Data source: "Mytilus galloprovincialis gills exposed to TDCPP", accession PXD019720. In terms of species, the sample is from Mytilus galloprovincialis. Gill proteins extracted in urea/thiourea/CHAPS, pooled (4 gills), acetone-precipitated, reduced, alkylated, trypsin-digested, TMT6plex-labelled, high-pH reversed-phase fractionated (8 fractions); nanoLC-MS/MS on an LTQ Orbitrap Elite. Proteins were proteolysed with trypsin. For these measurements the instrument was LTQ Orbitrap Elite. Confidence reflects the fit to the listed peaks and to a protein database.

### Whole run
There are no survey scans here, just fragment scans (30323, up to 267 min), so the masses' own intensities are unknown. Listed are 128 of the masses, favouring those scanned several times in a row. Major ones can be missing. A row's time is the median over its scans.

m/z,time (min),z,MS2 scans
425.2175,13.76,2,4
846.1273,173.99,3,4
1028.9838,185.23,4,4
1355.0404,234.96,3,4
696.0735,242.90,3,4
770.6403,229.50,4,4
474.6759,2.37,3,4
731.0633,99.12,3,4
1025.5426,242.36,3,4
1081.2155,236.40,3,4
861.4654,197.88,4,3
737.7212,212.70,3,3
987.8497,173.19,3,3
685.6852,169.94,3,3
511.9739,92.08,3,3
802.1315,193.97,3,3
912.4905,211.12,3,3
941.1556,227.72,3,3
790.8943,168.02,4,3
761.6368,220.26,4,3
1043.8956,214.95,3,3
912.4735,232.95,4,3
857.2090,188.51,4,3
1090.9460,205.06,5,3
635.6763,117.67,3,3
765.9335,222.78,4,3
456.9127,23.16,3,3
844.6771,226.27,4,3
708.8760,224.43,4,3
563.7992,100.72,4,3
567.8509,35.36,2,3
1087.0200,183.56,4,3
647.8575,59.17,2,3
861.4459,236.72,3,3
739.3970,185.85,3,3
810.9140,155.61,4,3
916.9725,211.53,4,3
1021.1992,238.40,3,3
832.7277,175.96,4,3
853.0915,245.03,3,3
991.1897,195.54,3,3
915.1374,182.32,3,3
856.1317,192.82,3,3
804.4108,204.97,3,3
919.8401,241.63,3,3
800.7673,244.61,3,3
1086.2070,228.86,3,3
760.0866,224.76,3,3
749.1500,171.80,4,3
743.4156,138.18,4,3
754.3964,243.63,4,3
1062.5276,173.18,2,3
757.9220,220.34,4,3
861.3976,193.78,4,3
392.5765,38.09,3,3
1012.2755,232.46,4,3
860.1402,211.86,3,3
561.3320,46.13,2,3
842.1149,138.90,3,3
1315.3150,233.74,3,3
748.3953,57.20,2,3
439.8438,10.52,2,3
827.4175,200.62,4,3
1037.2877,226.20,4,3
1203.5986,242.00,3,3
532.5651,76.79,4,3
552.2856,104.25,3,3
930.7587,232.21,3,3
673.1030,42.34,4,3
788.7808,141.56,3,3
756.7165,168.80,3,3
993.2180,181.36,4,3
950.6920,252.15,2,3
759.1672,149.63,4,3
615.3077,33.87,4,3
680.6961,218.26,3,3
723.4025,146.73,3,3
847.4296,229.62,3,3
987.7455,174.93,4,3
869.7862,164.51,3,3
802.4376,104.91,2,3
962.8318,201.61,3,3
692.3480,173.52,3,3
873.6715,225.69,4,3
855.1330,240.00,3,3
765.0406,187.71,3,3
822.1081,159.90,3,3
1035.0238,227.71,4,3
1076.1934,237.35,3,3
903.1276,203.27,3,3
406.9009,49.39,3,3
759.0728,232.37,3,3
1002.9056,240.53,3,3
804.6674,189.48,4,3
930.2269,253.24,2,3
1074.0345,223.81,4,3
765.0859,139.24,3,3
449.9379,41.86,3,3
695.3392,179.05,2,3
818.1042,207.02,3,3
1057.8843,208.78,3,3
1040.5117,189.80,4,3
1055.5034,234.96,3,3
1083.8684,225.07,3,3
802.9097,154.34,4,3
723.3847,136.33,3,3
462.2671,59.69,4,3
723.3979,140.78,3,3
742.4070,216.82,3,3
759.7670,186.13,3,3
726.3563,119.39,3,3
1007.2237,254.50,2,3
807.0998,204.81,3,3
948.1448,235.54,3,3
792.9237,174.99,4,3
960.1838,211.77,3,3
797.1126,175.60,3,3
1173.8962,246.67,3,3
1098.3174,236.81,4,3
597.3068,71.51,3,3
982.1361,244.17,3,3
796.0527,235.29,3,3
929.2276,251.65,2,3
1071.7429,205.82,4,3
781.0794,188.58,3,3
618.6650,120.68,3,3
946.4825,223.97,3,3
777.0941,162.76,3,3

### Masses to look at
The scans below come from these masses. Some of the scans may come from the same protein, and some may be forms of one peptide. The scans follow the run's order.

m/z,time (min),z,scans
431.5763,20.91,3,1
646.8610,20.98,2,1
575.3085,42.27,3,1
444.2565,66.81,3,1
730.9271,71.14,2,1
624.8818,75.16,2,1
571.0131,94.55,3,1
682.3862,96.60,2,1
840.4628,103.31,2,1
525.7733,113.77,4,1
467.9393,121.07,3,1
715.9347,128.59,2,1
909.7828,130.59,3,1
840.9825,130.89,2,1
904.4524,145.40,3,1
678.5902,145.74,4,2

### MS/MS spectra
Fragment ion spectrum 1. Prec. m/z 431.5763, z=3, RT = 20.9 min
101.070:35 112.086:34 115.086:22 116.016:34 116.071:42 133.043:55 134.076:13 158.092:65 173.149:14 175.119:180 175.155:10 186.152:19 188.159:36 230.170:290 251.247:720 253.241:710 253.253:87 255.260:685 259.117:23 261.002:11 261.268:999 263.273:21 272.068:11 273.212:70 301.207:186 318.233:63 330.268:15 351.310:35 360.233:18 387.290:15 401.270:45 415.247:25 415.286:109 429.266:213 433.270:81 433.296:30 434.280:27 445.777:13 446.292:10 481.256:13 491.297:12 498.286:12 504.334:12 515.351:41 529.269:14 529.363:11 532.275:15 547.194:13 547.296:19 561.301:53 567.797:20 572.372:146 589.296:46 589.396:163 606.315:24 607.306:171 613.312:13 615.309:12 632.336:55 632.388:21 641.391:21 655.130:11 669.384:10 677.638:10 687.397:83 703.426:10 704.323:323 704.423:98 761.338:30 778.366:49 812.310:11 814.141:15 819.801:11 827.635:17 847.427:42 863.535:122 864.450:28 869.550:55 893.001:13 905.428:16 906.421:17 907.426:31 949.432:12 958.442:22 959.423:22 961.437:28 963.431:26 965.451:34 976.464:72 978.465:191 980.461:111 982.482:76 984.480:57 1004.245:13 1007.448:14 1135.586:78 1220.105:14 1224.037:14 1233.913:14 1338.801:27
Top hit: (+229.16)-AQC(+57.02)N(+0.98)GK(+229.16)R
Estimated confidence: 99%
Protein: SUEL-type lectin domain-containing protein (MGAL_10B065918, A0A8B6CG91)
Labelled peaks: 704.323 b4, 230.170 tag ion, 429.266 b2, 301.207 b1, 175.119 y1, 589.396 y3, 572.372 y3-NH3, 704.423 y4, 687.397 y4-NH3, 273.212 a1, 158.092 y1-NH3, 133.043 immonium C(cam), 561.301 a3, 589.296 b3, 401.270 a2, 847.427 y5-NH3, 515.351 y2-NH3, 101.070 immonium Q, 112.086 immonium R-NH3, 761.338 b5, 864.450 y5

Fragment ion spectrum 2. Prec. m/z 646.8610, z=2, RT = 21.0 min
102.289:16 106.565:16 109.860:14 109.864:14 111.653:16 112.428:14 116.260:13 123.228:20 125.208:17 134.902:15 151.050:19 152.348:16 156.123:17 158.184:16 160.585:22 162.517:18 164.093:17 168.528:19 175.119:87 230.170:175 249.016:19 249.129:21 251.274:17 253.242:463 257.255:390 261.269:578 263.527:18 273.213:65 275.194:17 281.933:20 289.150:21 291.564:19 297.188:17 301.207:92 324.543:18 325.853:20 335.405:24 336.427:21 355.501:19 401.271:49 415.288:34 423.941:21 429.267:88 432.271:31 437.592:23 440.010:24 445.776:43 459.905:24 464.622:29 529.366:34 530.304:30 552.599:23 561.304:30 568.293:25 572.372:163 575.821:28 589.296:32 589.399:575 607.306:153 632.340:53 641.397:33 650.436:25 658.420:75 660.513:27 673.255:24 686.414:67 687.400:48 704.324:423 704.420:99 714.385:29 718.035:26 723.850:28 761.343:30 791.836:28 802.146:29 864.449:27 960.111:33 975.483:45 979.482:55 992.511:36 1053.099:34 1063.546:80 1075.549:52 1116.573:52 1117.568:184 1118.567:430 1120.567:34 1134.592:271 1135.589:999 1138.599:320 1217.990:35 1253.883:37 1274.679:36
The same neutral mass as scan 1, in a different charge state and at about the same time. The peaks in common include scan 1's b2, b3, b4, b5, y1, y3, y4 and y5.
Top hit: (+229.16)-AQC(+57.02)N(+0.98)GK(+229.16)R
Estimated confidence: 99%
Protein: SUEL-type lectin domain-containing protein (MGAL_10B065918, A0A8B6CG91)
Labelled peaks: 589.399 y3, 704.324 b4, 230.170 tag ion, 572.372 y3-NH3, 704.420 y4, 301.207 b1, 429.267 b2, 175.119 y1, 686.414 y4-H2O, 273.213 a1, 401.271 a2, 687.400 y4-NH3, 975.483 y6-NH3, 992.511 y6, 589.296 b3, 561.304 a3, 761.343 b5, 864.449 y5

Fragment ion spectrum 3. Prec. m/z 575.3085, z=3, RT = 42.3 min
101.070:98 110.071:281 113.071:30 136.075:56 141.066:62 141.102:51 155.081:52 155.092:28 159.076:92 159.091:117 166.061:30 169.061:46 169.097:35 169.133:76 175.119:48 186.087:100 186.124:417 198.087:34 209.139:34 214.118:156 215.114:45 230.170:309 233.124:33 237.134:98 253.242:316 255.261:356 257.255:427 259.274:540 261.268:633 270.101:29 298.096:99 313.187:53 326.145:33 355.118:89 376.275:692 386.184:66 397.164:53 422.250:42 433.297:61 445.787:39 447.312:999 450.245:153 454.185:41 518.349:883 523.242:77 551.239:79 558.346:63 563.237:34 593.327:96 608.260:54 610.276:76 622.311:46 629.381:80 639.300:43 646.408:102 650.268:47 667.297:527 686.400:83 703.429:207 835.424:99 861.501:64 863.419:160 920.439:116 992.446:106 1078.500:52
Top hit: NVVHC(+57.02)GPVGTGQAAK(+229.16)
Estimated confidence: 99%
Protein: 3-hydroxyisobutyrate dehydrogenase (MGAL_10B085375, A0A8B6EHW7)
Labelled peaks: 447.312 y2, 518.349 y3, 376.275 y1, 667.297 b6, 186.124 a2, 230.170 tag ion, 110.071 immonium H, 703.429 y5, 863.419 b8, 214.118 b2, 450.245 b4, 920.439 b9, 646.408 y4, 186.087 int(GQ), 298.096 int(HC(+57.02)), 835.424 a8, 237.134 int(VH), 101.070 immonium Q, 159.076 int(GT), 355.118 int(HC(+57.02)G), 686.400 y5-NH3, 629.381 y4-NH3, 610.276 b5, 861.501 y7, 141.066 int(GT-H2O), 397.164 int(VHC(+57.02)), 313.187 b3, 1078.500 b11, 155.081 int(GP), 650.268 b6-NH3, 639.300 b13(2+), 422.250 y7-H2O(2+), 454.185 int(VHC(+57.02)G), 209.139 int(VH-CO), 270.101 int(HC(+57.02)-CO)

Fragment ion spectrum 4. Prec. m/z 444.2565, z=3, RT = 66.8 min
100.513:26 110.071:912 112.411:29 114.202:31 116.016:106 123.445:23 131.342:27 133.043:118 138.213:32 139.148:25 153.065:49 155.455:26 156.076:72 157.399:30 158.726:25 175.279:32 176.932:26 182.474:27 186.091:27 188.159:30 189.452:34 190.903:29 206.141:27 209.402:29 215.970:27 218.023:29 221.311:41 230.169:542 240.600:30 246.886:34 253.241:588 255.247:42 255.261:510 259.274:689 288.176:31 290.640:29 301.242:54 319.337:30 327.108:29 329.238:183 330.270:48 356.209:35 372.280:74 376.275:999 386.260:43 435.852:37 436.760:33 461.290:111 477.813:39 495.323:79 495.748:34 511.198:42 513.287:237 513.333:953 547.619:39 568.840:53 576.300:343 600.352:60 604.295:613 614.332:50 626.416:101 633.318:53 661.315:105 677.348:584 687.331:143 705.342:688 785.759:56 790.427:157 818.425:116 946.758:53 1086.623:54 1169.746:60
Top hit: (+229.16)-VDC(+57.02)TLHK(+229.16)
Estimated confidence: 90%
Protein: Thioredoxin domain-containing protein 5 (MGAL_10B041593, A0A8B6BT38)
Labelled peaks: 376.275 y1, 513.333 y2, 110.071 immonium H, 705.342 b4, 604.295 b3, 677.348 a4, 230.169 tag ion, 576.300 a3, 329.238 b1, 790.427 a5, 687.331 b4-H2O, 133.043 immonium C(cam), 818.425 b5, 626.416 y3, 495.323 y2-H2O, 301.242 a1

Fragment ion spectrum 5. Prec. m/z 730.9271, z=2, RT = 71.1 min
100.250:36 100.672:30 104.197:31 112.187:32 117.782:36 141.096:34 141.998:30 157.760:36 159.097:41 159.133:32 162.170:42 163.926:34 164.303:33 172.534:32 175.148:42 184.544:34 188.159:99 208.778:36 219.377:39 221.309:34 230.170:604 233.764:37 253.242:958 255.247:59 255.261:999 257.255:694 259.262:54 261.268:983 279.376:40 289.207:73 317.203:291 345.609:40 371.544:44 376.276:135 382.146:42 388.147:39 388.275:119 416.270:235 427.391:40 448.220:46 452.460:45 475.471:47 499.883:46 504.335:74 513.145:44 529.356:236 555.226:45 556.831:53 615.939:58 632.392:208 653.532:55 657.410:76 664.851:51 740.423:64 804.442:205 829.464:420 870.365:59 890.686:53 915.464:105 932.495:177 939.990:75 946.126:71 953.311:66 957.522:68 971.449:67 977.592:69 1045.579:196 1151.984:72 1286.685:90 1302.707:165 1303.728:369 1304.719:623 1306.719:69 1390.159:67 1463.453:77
Top hit: (+229.16)-SVLQGDQQK(+229.16)
Estimated confidence: 99%
Protein: Cilia- and flagella-associated protein 36 (MGAL_10B016340, A0A8B6C0Q6)
Labelled peaks: 230.170 tag ion, 829.464 b6, 317.203 b1, 529.356 b3, 416.270 b2, 632.392 y3, 804.442 y5, 1045.579 y7, 932.495 y6, 376.276 y1, 388.275 a2, 657.410 b4, 504.335 y2, 289.207 a1, 957.522 b7

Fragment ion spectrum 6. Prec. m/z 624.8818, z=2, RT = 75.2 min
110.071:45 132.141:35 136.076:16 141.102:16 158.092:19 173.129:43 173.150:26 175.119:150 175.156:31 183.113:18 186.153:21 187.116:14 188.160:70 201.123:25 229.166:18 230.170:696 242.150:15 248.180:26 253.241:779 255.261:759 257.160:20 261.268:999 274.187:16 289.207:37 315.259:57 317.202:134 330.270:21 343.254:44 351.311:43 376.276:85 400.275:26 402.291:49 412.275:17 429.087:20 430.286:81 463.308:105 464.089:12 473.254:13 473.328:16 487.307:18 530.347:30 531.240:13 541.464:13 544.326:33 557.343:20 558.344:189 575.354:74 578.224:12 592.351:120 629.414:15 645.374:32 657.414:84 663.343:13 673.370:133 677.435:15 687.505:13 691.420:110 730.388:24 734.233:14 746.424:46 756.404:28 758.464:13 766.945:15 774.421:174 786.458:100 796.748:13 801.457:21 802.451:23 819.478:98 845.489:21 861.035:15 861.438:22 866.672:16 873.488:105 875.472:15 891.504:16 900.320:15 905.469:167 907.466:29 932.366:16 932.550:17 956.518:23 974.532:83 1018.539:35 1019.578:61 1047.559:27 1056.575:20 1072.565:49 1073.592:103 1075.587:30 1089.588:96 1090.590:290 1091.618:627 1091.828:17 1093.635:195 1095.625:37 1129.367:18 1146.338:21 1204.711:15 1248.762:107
Top hit: (+229.16)-SIQVESK(+229.16)
Estimated confidence: 85%
Runners-up: other, 15%
Protein: B box-type domain-containing protein (MGAL_10B065804, A0A8B6GRQ3)
Labelled peaks: 230.170 tag ion, 558.344 b3, 317.202 b1, 592.351 y3, 691.420 y4, 1248.762 prec, 463.308 y2, 873.488 b6, 786.458 b5, 819.478 y5, 376.276 y1, 657.414 b4, 430.286 b2, 402.291 a2, 289.207 a1, 530.347 a3, 802.451 y5-NH3, 845.489 a6, 412.275 b2-H2O, 629.414 a4, 758.464 a5

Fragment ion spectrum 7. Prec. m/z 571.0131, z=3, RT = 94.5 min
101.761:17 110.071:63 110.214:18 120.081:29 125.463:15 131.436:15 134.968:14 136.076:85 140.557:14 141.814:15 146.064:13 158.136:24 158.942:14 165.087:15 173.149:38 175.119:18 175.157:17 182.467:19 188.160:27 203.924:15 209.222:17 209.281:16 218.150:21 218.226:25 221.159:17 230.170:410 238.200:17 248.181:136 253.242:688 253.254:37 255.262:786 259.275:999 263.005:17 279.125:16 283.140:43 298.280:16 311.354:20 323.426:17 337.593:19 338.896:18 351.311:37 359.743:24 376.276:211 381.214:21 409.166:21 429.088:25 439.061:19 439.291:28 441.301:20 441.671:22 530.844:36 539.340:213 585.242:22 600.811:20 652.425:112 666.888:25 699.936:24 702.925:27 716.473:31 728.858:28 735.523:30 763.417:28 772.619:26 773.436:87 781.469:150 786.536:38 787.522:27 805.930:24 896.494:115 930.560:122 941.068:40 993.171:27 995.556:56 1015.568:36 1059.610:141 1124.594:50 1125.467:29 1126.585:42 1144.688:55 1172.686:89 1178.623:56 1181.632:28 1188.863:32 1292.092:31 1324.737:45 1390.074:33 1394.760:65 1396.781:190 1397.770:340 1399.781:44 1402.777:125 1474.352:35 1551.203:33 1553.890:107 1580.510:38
Top hit: (+229.16)-K(+229.16)EVDELYK(+229.16)
Estimated confidence: 99%
Protein: Histone H2A (MGAL_10B002524, A0A8B6DKU4)
Labelled peaks: 230.170 tag ion, 539.340 y2, 376.276 y1, 781.469 y4, 1059.610 b5, 930.560 b4, 896.494 y5, 652.425 y3, 1172.686 b6, 136.076 immonium Y, 995.556 y6, 1124.594 y7, 716.473 b2

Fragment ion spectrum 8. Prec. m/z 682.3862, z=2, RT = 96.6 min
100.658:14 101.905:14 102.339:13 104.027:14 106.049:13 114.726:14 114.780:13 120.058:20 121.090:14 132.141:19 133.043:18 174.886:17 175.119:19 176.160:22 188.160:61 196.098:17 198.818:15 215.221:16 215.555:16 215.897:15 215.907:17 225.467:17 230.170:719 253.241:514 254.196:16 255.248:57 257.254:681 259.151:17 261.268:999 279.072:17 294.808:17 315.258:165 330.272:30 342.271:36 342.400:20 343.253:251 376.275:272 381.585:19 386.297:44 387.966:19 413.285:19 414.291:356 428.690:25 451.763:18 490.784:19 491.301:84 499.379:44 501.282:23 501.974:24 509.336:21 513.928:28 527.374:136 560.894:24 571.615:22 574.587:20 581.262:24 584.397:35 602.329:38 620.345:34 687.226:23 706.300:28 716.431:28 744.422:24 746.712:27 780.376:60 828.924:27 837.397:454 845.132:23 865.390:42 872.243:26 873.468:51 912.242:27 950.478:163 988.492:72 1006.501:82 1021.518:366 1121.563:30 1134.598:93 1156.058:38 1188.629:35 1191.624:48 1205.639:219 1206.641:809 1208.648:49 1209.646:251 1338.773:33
Top hit: (+229.16)-IAIGC(+57.02)EDK(+229.16)
Estimated confidence: 99%
Protein: Actin-interacting protein 1 (MGAL_10B076930, A0A8B6HDB4)
Labelled peaks: 230.170 tag ion, 837.397 y5, 1021.518 y7, 414.291 b2, 376.275 y1, 343.253 b1, 315.258 a1, 950.478 y6, 527.374 b3, 491.301 y2, 988.492 b7, 780.376 y4, 873.468 b6, 386.297 a2, 499.379 a3, 602.329 y3-H2O, 584.397 b4, 620.345 y3, 716.431 a5, 744.422 b5, 133.043 immonium C(cam)

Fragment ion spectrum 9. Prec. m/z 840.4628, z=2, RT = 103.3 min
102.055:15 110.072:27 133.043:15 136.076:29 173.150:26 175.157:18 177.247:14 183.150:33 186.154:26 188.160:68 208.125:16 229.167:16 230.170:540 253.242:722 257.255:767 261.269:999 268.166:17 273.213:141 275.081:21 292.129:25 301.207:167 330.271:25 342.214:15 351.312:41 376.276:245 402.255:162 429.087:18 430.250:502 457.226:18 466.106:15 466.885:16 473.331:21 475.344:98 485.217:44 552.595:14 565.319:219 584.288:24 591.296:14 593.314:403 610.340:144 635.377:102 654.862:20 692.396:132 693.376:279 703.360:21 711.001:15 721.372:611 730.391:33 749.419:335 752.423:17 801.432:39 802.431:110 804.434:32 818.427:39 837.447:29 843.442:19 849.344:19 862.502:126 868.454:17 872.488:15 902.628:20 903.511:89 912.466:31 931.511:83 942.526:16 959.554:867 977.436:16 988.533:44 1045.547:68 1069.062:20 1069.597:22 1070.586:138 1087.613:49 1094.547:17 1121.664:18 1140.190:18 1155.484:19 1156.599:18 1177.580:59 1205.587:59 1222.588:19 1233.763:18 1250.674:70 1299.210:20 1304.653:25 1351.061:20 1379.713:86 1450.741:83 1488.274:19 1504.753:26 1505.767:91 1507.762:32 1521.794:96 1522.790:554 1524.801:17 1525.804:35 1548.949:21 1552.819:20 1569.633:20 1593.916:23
Top hit: (+229.16)-AEYQPLGGC(+57.02)VK(+229.16)
Estimated confidence: 99%
Protein: Actin-interacting protein 1 (MGAL_10B076930, A0A8B6HDB4)
Labelled peaks: 959.554 y7, 721.372 b4, 230.170 tag ion, 430.250 b2, 593.314 b3, 749.419 y5, 693.376 a4, 376.276 y1, 565.319 a3, 301.207 b1, 402.255 a2, 273.213 a1, 1070.586 y8-NH3, 692.396 y4, 862.502 y6, 635.377 y3, 475.344 y2, 903.511 a6, 1379.713 y10, 931.511 b6, 1250.674 y9, 1045.547 b8, 1177.580 a9, 1205.587 b9, 1087.613 y8, 988.533 b7, 485.217 int(PLGGC(+57.02)), 818.427 b5, 136.076 immonium Y, 292.129 int(YQ), 1304.653 b10, 584.288 int(PLGGC(+57.02)V), 275.081 int(GGC(+57.02)), 703.360 b4-H2O, 268.166 int(PLG), 942.526 y7-NH3, 133.043 immonium C(cam), 102.055 immonium E

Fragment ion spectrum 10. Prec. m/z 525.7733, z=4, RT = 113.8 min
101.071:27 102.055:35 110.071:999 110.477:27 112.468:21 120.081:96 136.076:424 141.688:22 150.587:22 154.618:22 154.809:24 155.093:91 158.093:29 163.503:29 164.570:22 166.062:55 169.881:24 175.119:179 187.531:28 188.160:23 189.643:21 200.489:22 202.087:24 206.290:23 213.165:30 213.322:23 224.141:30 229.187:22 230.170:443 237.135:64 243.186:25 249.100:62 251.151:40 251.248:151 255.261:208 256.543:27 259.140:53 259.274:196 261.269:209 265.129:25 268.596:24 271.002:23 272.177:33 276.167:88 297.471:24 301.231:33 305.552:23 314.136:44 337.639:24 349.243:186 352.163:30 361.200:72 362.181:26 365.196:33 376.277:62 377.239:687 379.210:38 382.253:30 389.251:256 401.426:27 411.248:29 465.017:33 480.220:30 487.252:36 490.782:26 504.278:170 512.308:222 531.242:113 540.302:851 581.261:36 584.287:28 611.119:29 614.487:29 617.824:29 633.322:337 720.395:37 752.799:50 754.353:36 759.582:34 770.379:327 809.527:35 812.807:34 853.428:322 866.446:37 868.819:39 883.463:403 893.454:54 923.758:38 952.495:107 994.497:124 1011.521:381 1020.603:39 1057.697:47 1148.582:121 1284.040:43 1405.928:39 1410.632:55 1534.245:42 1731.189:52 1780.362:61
Top hit: (+229.16)-FYPTDVHQLHEDLTR
Estimated confidence: 99%
Protein: Erythrocyte membrane protein band 4.1 (MGAL_10B051816, A0A8B6ENJ2)
Labelled peaks: 110.071 immonium H, 540.302 b2, 377.239 b1, 230.170 tag ion, 136.076 immonium Y, 883.463 y7, 1011.521 y8, 633.322 y5, 770.379 y6, 853.428 b5, 389.251 y3, 512.308 a2, 349.243 a1, 175.119 y1, 504.278 y4, 994.497 y8-NH3, 1148.582 y9, 952.495 b6, 120.081 immonium F, 276.167 y2, 237.135 int(VH), 259.140 y2-NH3, 314.136 int(PTD), 251.151 int(LH), 379.210 int(HQL), 720.395 b4-H2O, 487.252 y4-NH3, 102.055 immonium E, 365.196 int(VHQ), 352.163 int(DVH), 480.220 int(DVHQ), 158.093 y1-NH3, 101.071 immonium Q

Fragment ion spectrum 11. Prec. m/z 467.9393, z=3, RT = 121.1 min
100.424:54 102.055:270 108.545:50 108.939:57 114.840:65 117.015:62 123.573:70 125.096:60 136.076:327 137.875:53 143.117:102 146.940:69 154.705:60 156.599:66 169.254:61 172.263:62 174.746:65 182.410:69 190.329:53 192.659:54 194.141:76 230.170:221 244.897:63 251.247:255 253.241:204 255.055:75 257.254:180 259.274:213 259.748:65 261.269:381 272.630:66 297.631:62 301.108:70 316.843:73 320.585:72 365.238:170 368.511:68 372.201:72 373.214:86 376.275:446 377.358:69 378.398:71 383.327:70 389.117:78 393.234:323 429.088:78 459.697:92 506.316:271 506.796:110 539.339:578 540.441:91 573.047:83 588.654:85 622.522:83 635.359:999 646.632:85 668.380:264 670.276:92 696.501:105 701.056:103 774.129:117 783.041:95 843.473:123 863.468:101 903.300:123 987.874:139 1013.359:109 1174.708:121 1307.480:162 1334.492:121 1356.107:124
Top hit: (+229.16)-YLEVEYK(+229.16)
Estimated confidence: 99%
Protein: SUEL-type lectin domain-containing protein (MGAL_10B065918, A0A8B6CG91)
Labelled peaks: 635.359 b3, 539.339 y2, 376.275 y1, 136.076 immonium Y, 393.234 b1, 506.316 b2, 102.055 immonium E, 668.380 y3, 230.170 tag ion, 365.238 a1, 863.468 b5

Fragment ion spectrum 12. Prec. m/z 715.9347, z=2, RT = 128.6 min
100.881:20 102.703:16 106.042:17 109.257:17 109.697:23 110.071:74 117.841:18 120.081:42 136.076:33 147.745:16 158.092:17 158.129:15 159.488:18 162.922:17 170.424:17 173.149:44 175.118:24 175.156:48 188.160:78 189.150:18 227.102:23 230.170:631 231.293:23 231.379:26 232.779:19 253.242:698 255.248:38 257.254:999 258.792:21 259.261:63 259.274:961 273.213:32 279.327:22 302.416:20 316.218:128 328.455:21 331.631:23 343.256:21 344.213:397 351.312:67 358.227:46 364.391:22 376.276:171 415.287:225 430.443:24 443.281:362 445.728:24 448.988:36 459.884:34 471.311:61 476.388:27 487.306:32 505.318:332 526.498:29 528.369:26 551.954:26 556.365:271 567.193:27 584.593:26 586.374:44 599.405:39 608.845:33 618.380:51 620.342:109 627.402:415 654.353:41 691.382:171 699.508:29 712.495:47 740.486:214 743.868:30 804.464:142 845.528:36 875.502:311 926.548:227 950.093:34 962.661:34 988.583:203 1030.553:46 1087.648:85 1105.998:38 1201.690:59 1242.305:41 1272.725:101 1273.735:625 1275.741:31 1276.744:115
Top hit: (+229.16)-NVLALADEK(+229.16)
Estimated confidence: 99%
Protein: a variant or close relative of Histone H2A (MGAL_10B002524, A0A8B6DKU4)
Labelled peaks: 230.170 tag ion, 627.402 b4, 344.213 b1, 443.281 b2, 505.318 y2, 875.502 y6, 556.365 b3, 926.548 b7, 415.287 a2, 740.486 b5, 988.583 y7, 691.382 y4, 376.276 y1, 804.464 y5, 316.218 a1, 620.342 y3, 1087.648 y8, 712.495 a5, 599.405 a4, 487.306 y2-H2O, 528.369 a3

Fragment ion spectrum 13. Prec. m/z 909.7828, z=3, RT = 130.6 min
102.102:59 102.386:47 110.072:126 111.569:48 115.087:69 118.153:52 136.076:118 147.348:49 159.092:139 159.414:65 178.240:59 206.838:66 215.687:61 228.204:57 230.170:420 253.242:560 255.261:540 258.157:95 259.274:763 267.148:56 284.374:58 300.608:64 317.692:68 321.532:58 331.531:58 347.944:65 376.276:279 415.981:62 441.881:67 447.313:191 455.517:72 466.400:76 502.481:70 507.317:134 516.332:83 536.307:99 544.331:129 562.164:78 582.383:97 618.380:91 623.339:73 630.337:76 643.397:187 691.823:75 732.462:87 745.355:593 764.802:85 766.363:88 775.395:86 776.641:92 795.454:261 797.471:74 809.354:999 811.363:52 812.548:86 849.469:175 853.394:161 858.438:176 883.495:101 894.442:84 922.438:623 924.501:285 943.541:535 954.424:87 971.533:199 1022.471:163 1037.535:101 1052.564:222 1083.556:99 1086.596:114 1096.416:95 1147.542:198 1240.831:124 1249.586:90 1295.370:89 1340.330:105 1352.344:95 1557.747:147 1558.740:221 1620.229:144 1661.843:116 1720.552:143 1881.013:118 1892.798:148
Top hit: (+229.16)-TTM(+15.99)DDLPQPTGSWQEGYQAK(+229.16)
Estimated confidence: 90%
Protein: Deltamethrin resistance protein prag01 domain-containing protein (MGAL_10B012472, A0A8B6CSF1)
Labelled peaks: 809.354 b5, 922.438 b6, 745.355 b5-CH4SO, 230.170 tag ion, 924.501 y6, 376.276 y1, 795.454 y5, 1052.564 y7, 1147.542 b8, 447.313 y2, 858.438 b6-CH4SO, 159.092 immonium W, 136.076 immonium Y, 1083.556 b8-CH4SO, 894.442 y14-H2O(2+)

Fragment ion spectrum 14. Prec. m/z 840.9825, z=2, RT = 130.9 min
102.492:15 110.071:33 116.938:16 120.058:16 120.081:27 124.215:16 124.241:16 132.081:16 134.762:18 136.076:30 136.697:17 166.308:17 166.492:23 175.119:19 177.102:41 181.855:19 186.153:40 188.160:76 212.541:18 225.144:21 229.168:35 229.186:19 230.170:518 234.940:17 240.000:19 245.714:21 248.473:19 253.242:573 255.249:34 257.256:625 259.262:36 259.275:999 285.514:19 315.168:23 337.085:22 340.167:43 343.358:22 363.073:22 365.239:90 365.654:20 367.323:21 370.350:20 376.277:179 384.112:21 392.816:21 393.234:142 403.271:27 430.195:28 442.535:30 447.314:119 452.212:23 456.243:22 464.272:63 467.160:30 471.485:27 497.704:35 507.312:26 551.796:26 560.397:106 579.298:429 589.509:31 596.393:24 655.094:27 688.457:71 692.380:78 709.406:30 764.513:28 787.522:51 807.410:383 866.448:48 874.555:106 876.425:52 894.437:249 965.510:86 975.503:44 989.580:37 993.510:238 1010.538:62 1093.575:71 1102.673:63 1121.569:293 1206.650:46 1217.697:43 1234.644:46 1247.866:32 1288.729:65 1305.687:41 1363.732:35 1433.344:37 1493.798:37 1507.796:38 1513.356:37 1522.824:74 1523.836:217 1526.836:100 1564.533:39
Top hit: (+229.16)-YADIDSVQIAK(+229.16)
Estimated confidence: 99%
Protein: a variant or close relative of Thioredoxin domain-containing protein 5 (MGAL_10B041593, A0A8B6BT38)
Labelled peaks: 230.170 tag ion, 579.298 b3, 807.410 b5, 1121.569 b8, 894.437 b6, 993.510 b7, 376.277 y1, 393.234 b1, 447.314 y2, 874.555 y6, 560.397 y3, 365.239 a1, 965.510 a7, 692.380 b4, 1093.575 a8, 688.457 y4, 1288.729 y10, 464.272 b2, 1102.673 y8, 876.425 b6-H2O, 787.522 y5, 866.448 a6, 1206.650 a9, 1234.644 b9, 975.503 b7-H2O, 1217.697 y9, 1305.687 b10, 989.580 y7, 136.076 immonium Y, 430.195 int(DSVQ), 315.168 int(SVQ)

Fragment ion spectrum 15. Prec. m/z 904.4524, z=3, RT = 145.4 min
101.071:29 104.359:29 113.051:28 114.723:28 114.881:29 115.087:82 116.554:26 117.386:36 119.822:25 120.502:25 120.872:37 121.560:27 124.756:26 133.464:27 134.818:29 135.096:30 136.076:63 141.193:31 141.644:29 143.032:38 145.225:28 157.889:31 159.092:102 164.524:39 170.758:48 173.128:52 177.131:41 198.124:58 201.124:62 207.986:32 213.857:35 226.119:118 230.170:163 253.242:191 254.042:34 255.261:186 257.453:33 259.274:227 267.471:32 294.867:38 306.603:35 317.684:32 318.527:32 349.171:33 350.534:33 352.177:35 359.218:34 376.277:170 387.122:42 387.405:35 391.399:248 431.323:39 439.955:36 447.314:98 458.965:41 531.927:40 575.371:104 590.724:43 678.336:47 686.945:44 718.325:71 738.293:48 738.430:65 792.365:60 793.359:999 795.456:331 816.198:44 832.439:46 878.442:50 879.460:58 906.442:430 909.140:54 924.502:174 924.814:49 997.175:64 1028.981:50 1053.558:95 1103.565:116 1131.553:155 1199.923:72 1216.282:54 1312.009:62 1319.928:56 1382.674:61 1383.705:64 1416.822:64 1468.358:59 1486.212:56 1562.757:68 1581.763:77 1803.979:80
Relative to scan 13, this peptide measures about 15.99 Da lighter. Recurring here: that scan's y1, y2, y5 and y6. Moved by the same mass: that scan's b5 to 793.359, b6 to 906.442, b8 to 1131.553.
Top hit: (+229.16)-TTMDDLPQPTGSWQEGYQAK(+229.16)
Estimated confidence: 99%
Protein: Deltamethrin resistance protein prag01 domain-containing protein (MGAL_10B012472, A0A8B6CSF1)
Labelled peaks: 793.359 b5, 906.442 b6, 795.456 y5, 924.502 y6, 376.277 y1, 230.170 tag ion, 1131.553 b8, 1103.565 a8, 575.371 y3, 159.092 immonium W, 447.314 y2, 1562.757 y12-H2O, 738.430 y4, 136.076 immonium Y, 1382.674 y10, 878.442 a6, 678.336 b4, 101.071 immonium Q

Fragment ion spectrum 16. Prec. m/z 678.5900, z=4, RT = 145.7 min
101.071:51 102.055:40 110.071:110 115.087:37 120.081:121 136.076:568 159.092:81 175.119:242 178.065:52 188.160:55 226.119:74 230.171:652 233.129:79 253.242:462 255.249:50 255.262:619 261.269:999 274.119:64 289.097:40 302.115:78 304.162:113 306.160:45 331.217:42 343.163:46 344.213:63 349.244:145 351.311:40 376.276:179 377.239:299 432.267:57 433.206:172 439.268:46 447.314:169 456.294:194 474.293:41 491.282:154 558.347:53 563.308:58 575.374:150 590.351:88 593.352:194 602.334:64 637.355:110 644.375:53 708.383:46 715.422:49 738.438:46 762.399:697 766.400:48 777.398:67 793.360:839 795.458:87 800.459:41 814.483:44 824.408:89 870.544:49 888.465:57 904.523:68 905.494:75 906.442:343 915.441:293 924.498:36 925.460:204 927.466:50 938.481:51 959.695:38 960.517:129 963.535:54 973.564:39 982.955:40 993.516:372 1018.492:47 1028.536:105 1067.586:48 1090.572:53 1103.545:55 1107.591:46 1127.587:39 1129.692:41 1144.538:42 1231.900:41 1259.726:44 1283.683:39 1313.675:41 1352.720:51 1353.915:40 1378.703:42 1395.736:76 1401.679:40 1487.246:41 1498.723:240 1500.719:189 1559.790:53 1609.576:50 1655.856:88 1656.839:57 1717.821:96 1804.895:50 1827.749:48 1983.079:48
The same neutral mass as scan 15, in a different charge state and at about the same time. Shared peaks include scan 15's b5, b6, y1, y2, y3, y4, y5 and y6.
Top hit: (+229.16)-TTMDDLPQPTGSWQEGYQAK(+229.16)
Estimated confidence: 99%
Protein: Deltamethrin resistance protein prag01 domain-containing protein (MGAL_10B012472, A0A8B6CSF1)
Labelled peaks: 793.360 b5, 230.171 tag ion, 136.076 immonium Y, 906.442 b6, 376.276 y1, 447.314 y2, 575.374 y3, 795.458 y5, 159.092 immonium W, 563.308 b3, 432.267 b2, 558.347 y3-NH3, 101.071 immonium Q, 343.163 int(PTGS), 738.438 y4, 331.217 b1, 102.055 immonium E, 924.498 y6

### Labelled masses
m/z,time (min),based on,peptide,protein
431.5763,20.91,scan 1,(+229.16)-AQC(+57.02)N(+0.98)GK(+229.16)R,SUEL-type lectin domain-containing protein (A0A8B6CG91)
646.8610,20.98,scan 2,(+229.16)-AQC(+57.02)N(+0.98)GK(+229.16)R,SUEL-type lectin domain-containing protein (A0A8B6CG91)
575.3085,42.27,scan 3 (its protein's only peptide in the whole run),NVVHC(+57.02)GPVGTGQAAK(+229.16),3-hydroxyisobutyrate dehydrogenase (A0A8B6EHW7) (rests on one peptide)
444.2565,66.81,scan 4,(+229.16)-VDC(+57.02)TLHK(+229.16),Thioredoxin domain-containing protein 5 (A0A8B6BT38)
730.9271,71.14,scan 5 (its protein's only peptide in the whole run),(+229.16)-SVLQGDQQK(+229.16),Cilia- and flagella-associated protein 36 (A0A8B6C0Q6) (rests on one peptide)
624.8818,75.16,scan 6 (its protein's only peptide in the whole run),(+229.16)-SIQVESK(+229.16),B box-type domain-containing protein (A0A8B6GRQ3) (rests on one peptide)
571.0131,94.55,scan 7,(+229.16)-K(+229.16)EVDELYK(+229.16),Histone H2A (A0A8B6DKU4)
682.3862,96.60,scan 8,(+229.16)-IAIGC(+57.02)EDK(+229.16),Actin-interacting protein 1 (A0A8B6HDB4)
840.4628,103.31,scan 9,(+229.16)-AEYQPLGGC(+57.02)VK(+229.16),Actin-interacting protein 1 (A0A8B6HDB4)
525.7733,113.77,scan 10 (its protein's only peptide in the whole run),(+229.16)-FYPTDVHQLHEDLTR,Erythrocyte membrane protein band 4.1 (A0A8B6ENJ2) (rests on one peptide)
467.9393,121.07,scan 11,(+229.16)-YLEVEYK(+229.16),SUEL-type lectin domain-containing protein (A0A8B6CG91)
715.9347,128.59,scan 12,(+229.16)-NVLALADEK(+229.16),a variant or close relative of Histone H2A (A0A8B6DKU4)
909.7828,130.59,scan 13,(+229.16)-TTM(+15.99)DDLPQPTGSWQEGYQAK(+229.16),Deltamethrin resistance protein prag01 domain-containing protein (A0A8B6CSF1)
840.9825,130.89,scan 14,(+229.16)-YADIDSVQIAK(+229.16),a variant or close relative of Thioredoxin domain-containing protein 5 (A0A8B6BT38)
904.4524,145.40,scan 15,(+229.16)-TTMDDLPQPTGSWQEGYQAK(+229.16),Deltamethrin resistance protein prag01 domain-containing protein (A0A8B6CSF1)
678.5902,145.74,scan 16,(+229.16)-TTMDDLPQPTGSWQEGYQAK(+229.16),Deltamethrin resistance protein prag01 domain-containing protein (A0A8B6CSF1)

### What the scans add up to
- Scans 1, 2 and 11: 2 peptides of SUEL-type lectin domain-containing protein (MGAL_10B065918, A0A8B6CG91). These scans cover residues 78-84 and 105-111 of its 125 residues.
- Scans 4 and 14: 2 peptides of Thioredoxin domain-containing protein 5 (MGAL_10B041593, A0A8B6BT38) or of its close relatives.
- Scans 7 and 12: 2 peptides of Histone H2A (MGAL_10B002524, A0A8B6DKU4) or of its close relatives.
- Scans 8 and 9: 2 peptides of Actin-interacting protein 1 (MGAL_10B076930, A0A8B6HDB4). These scans cover residues 97-107 and 163-170 of its 599 residues.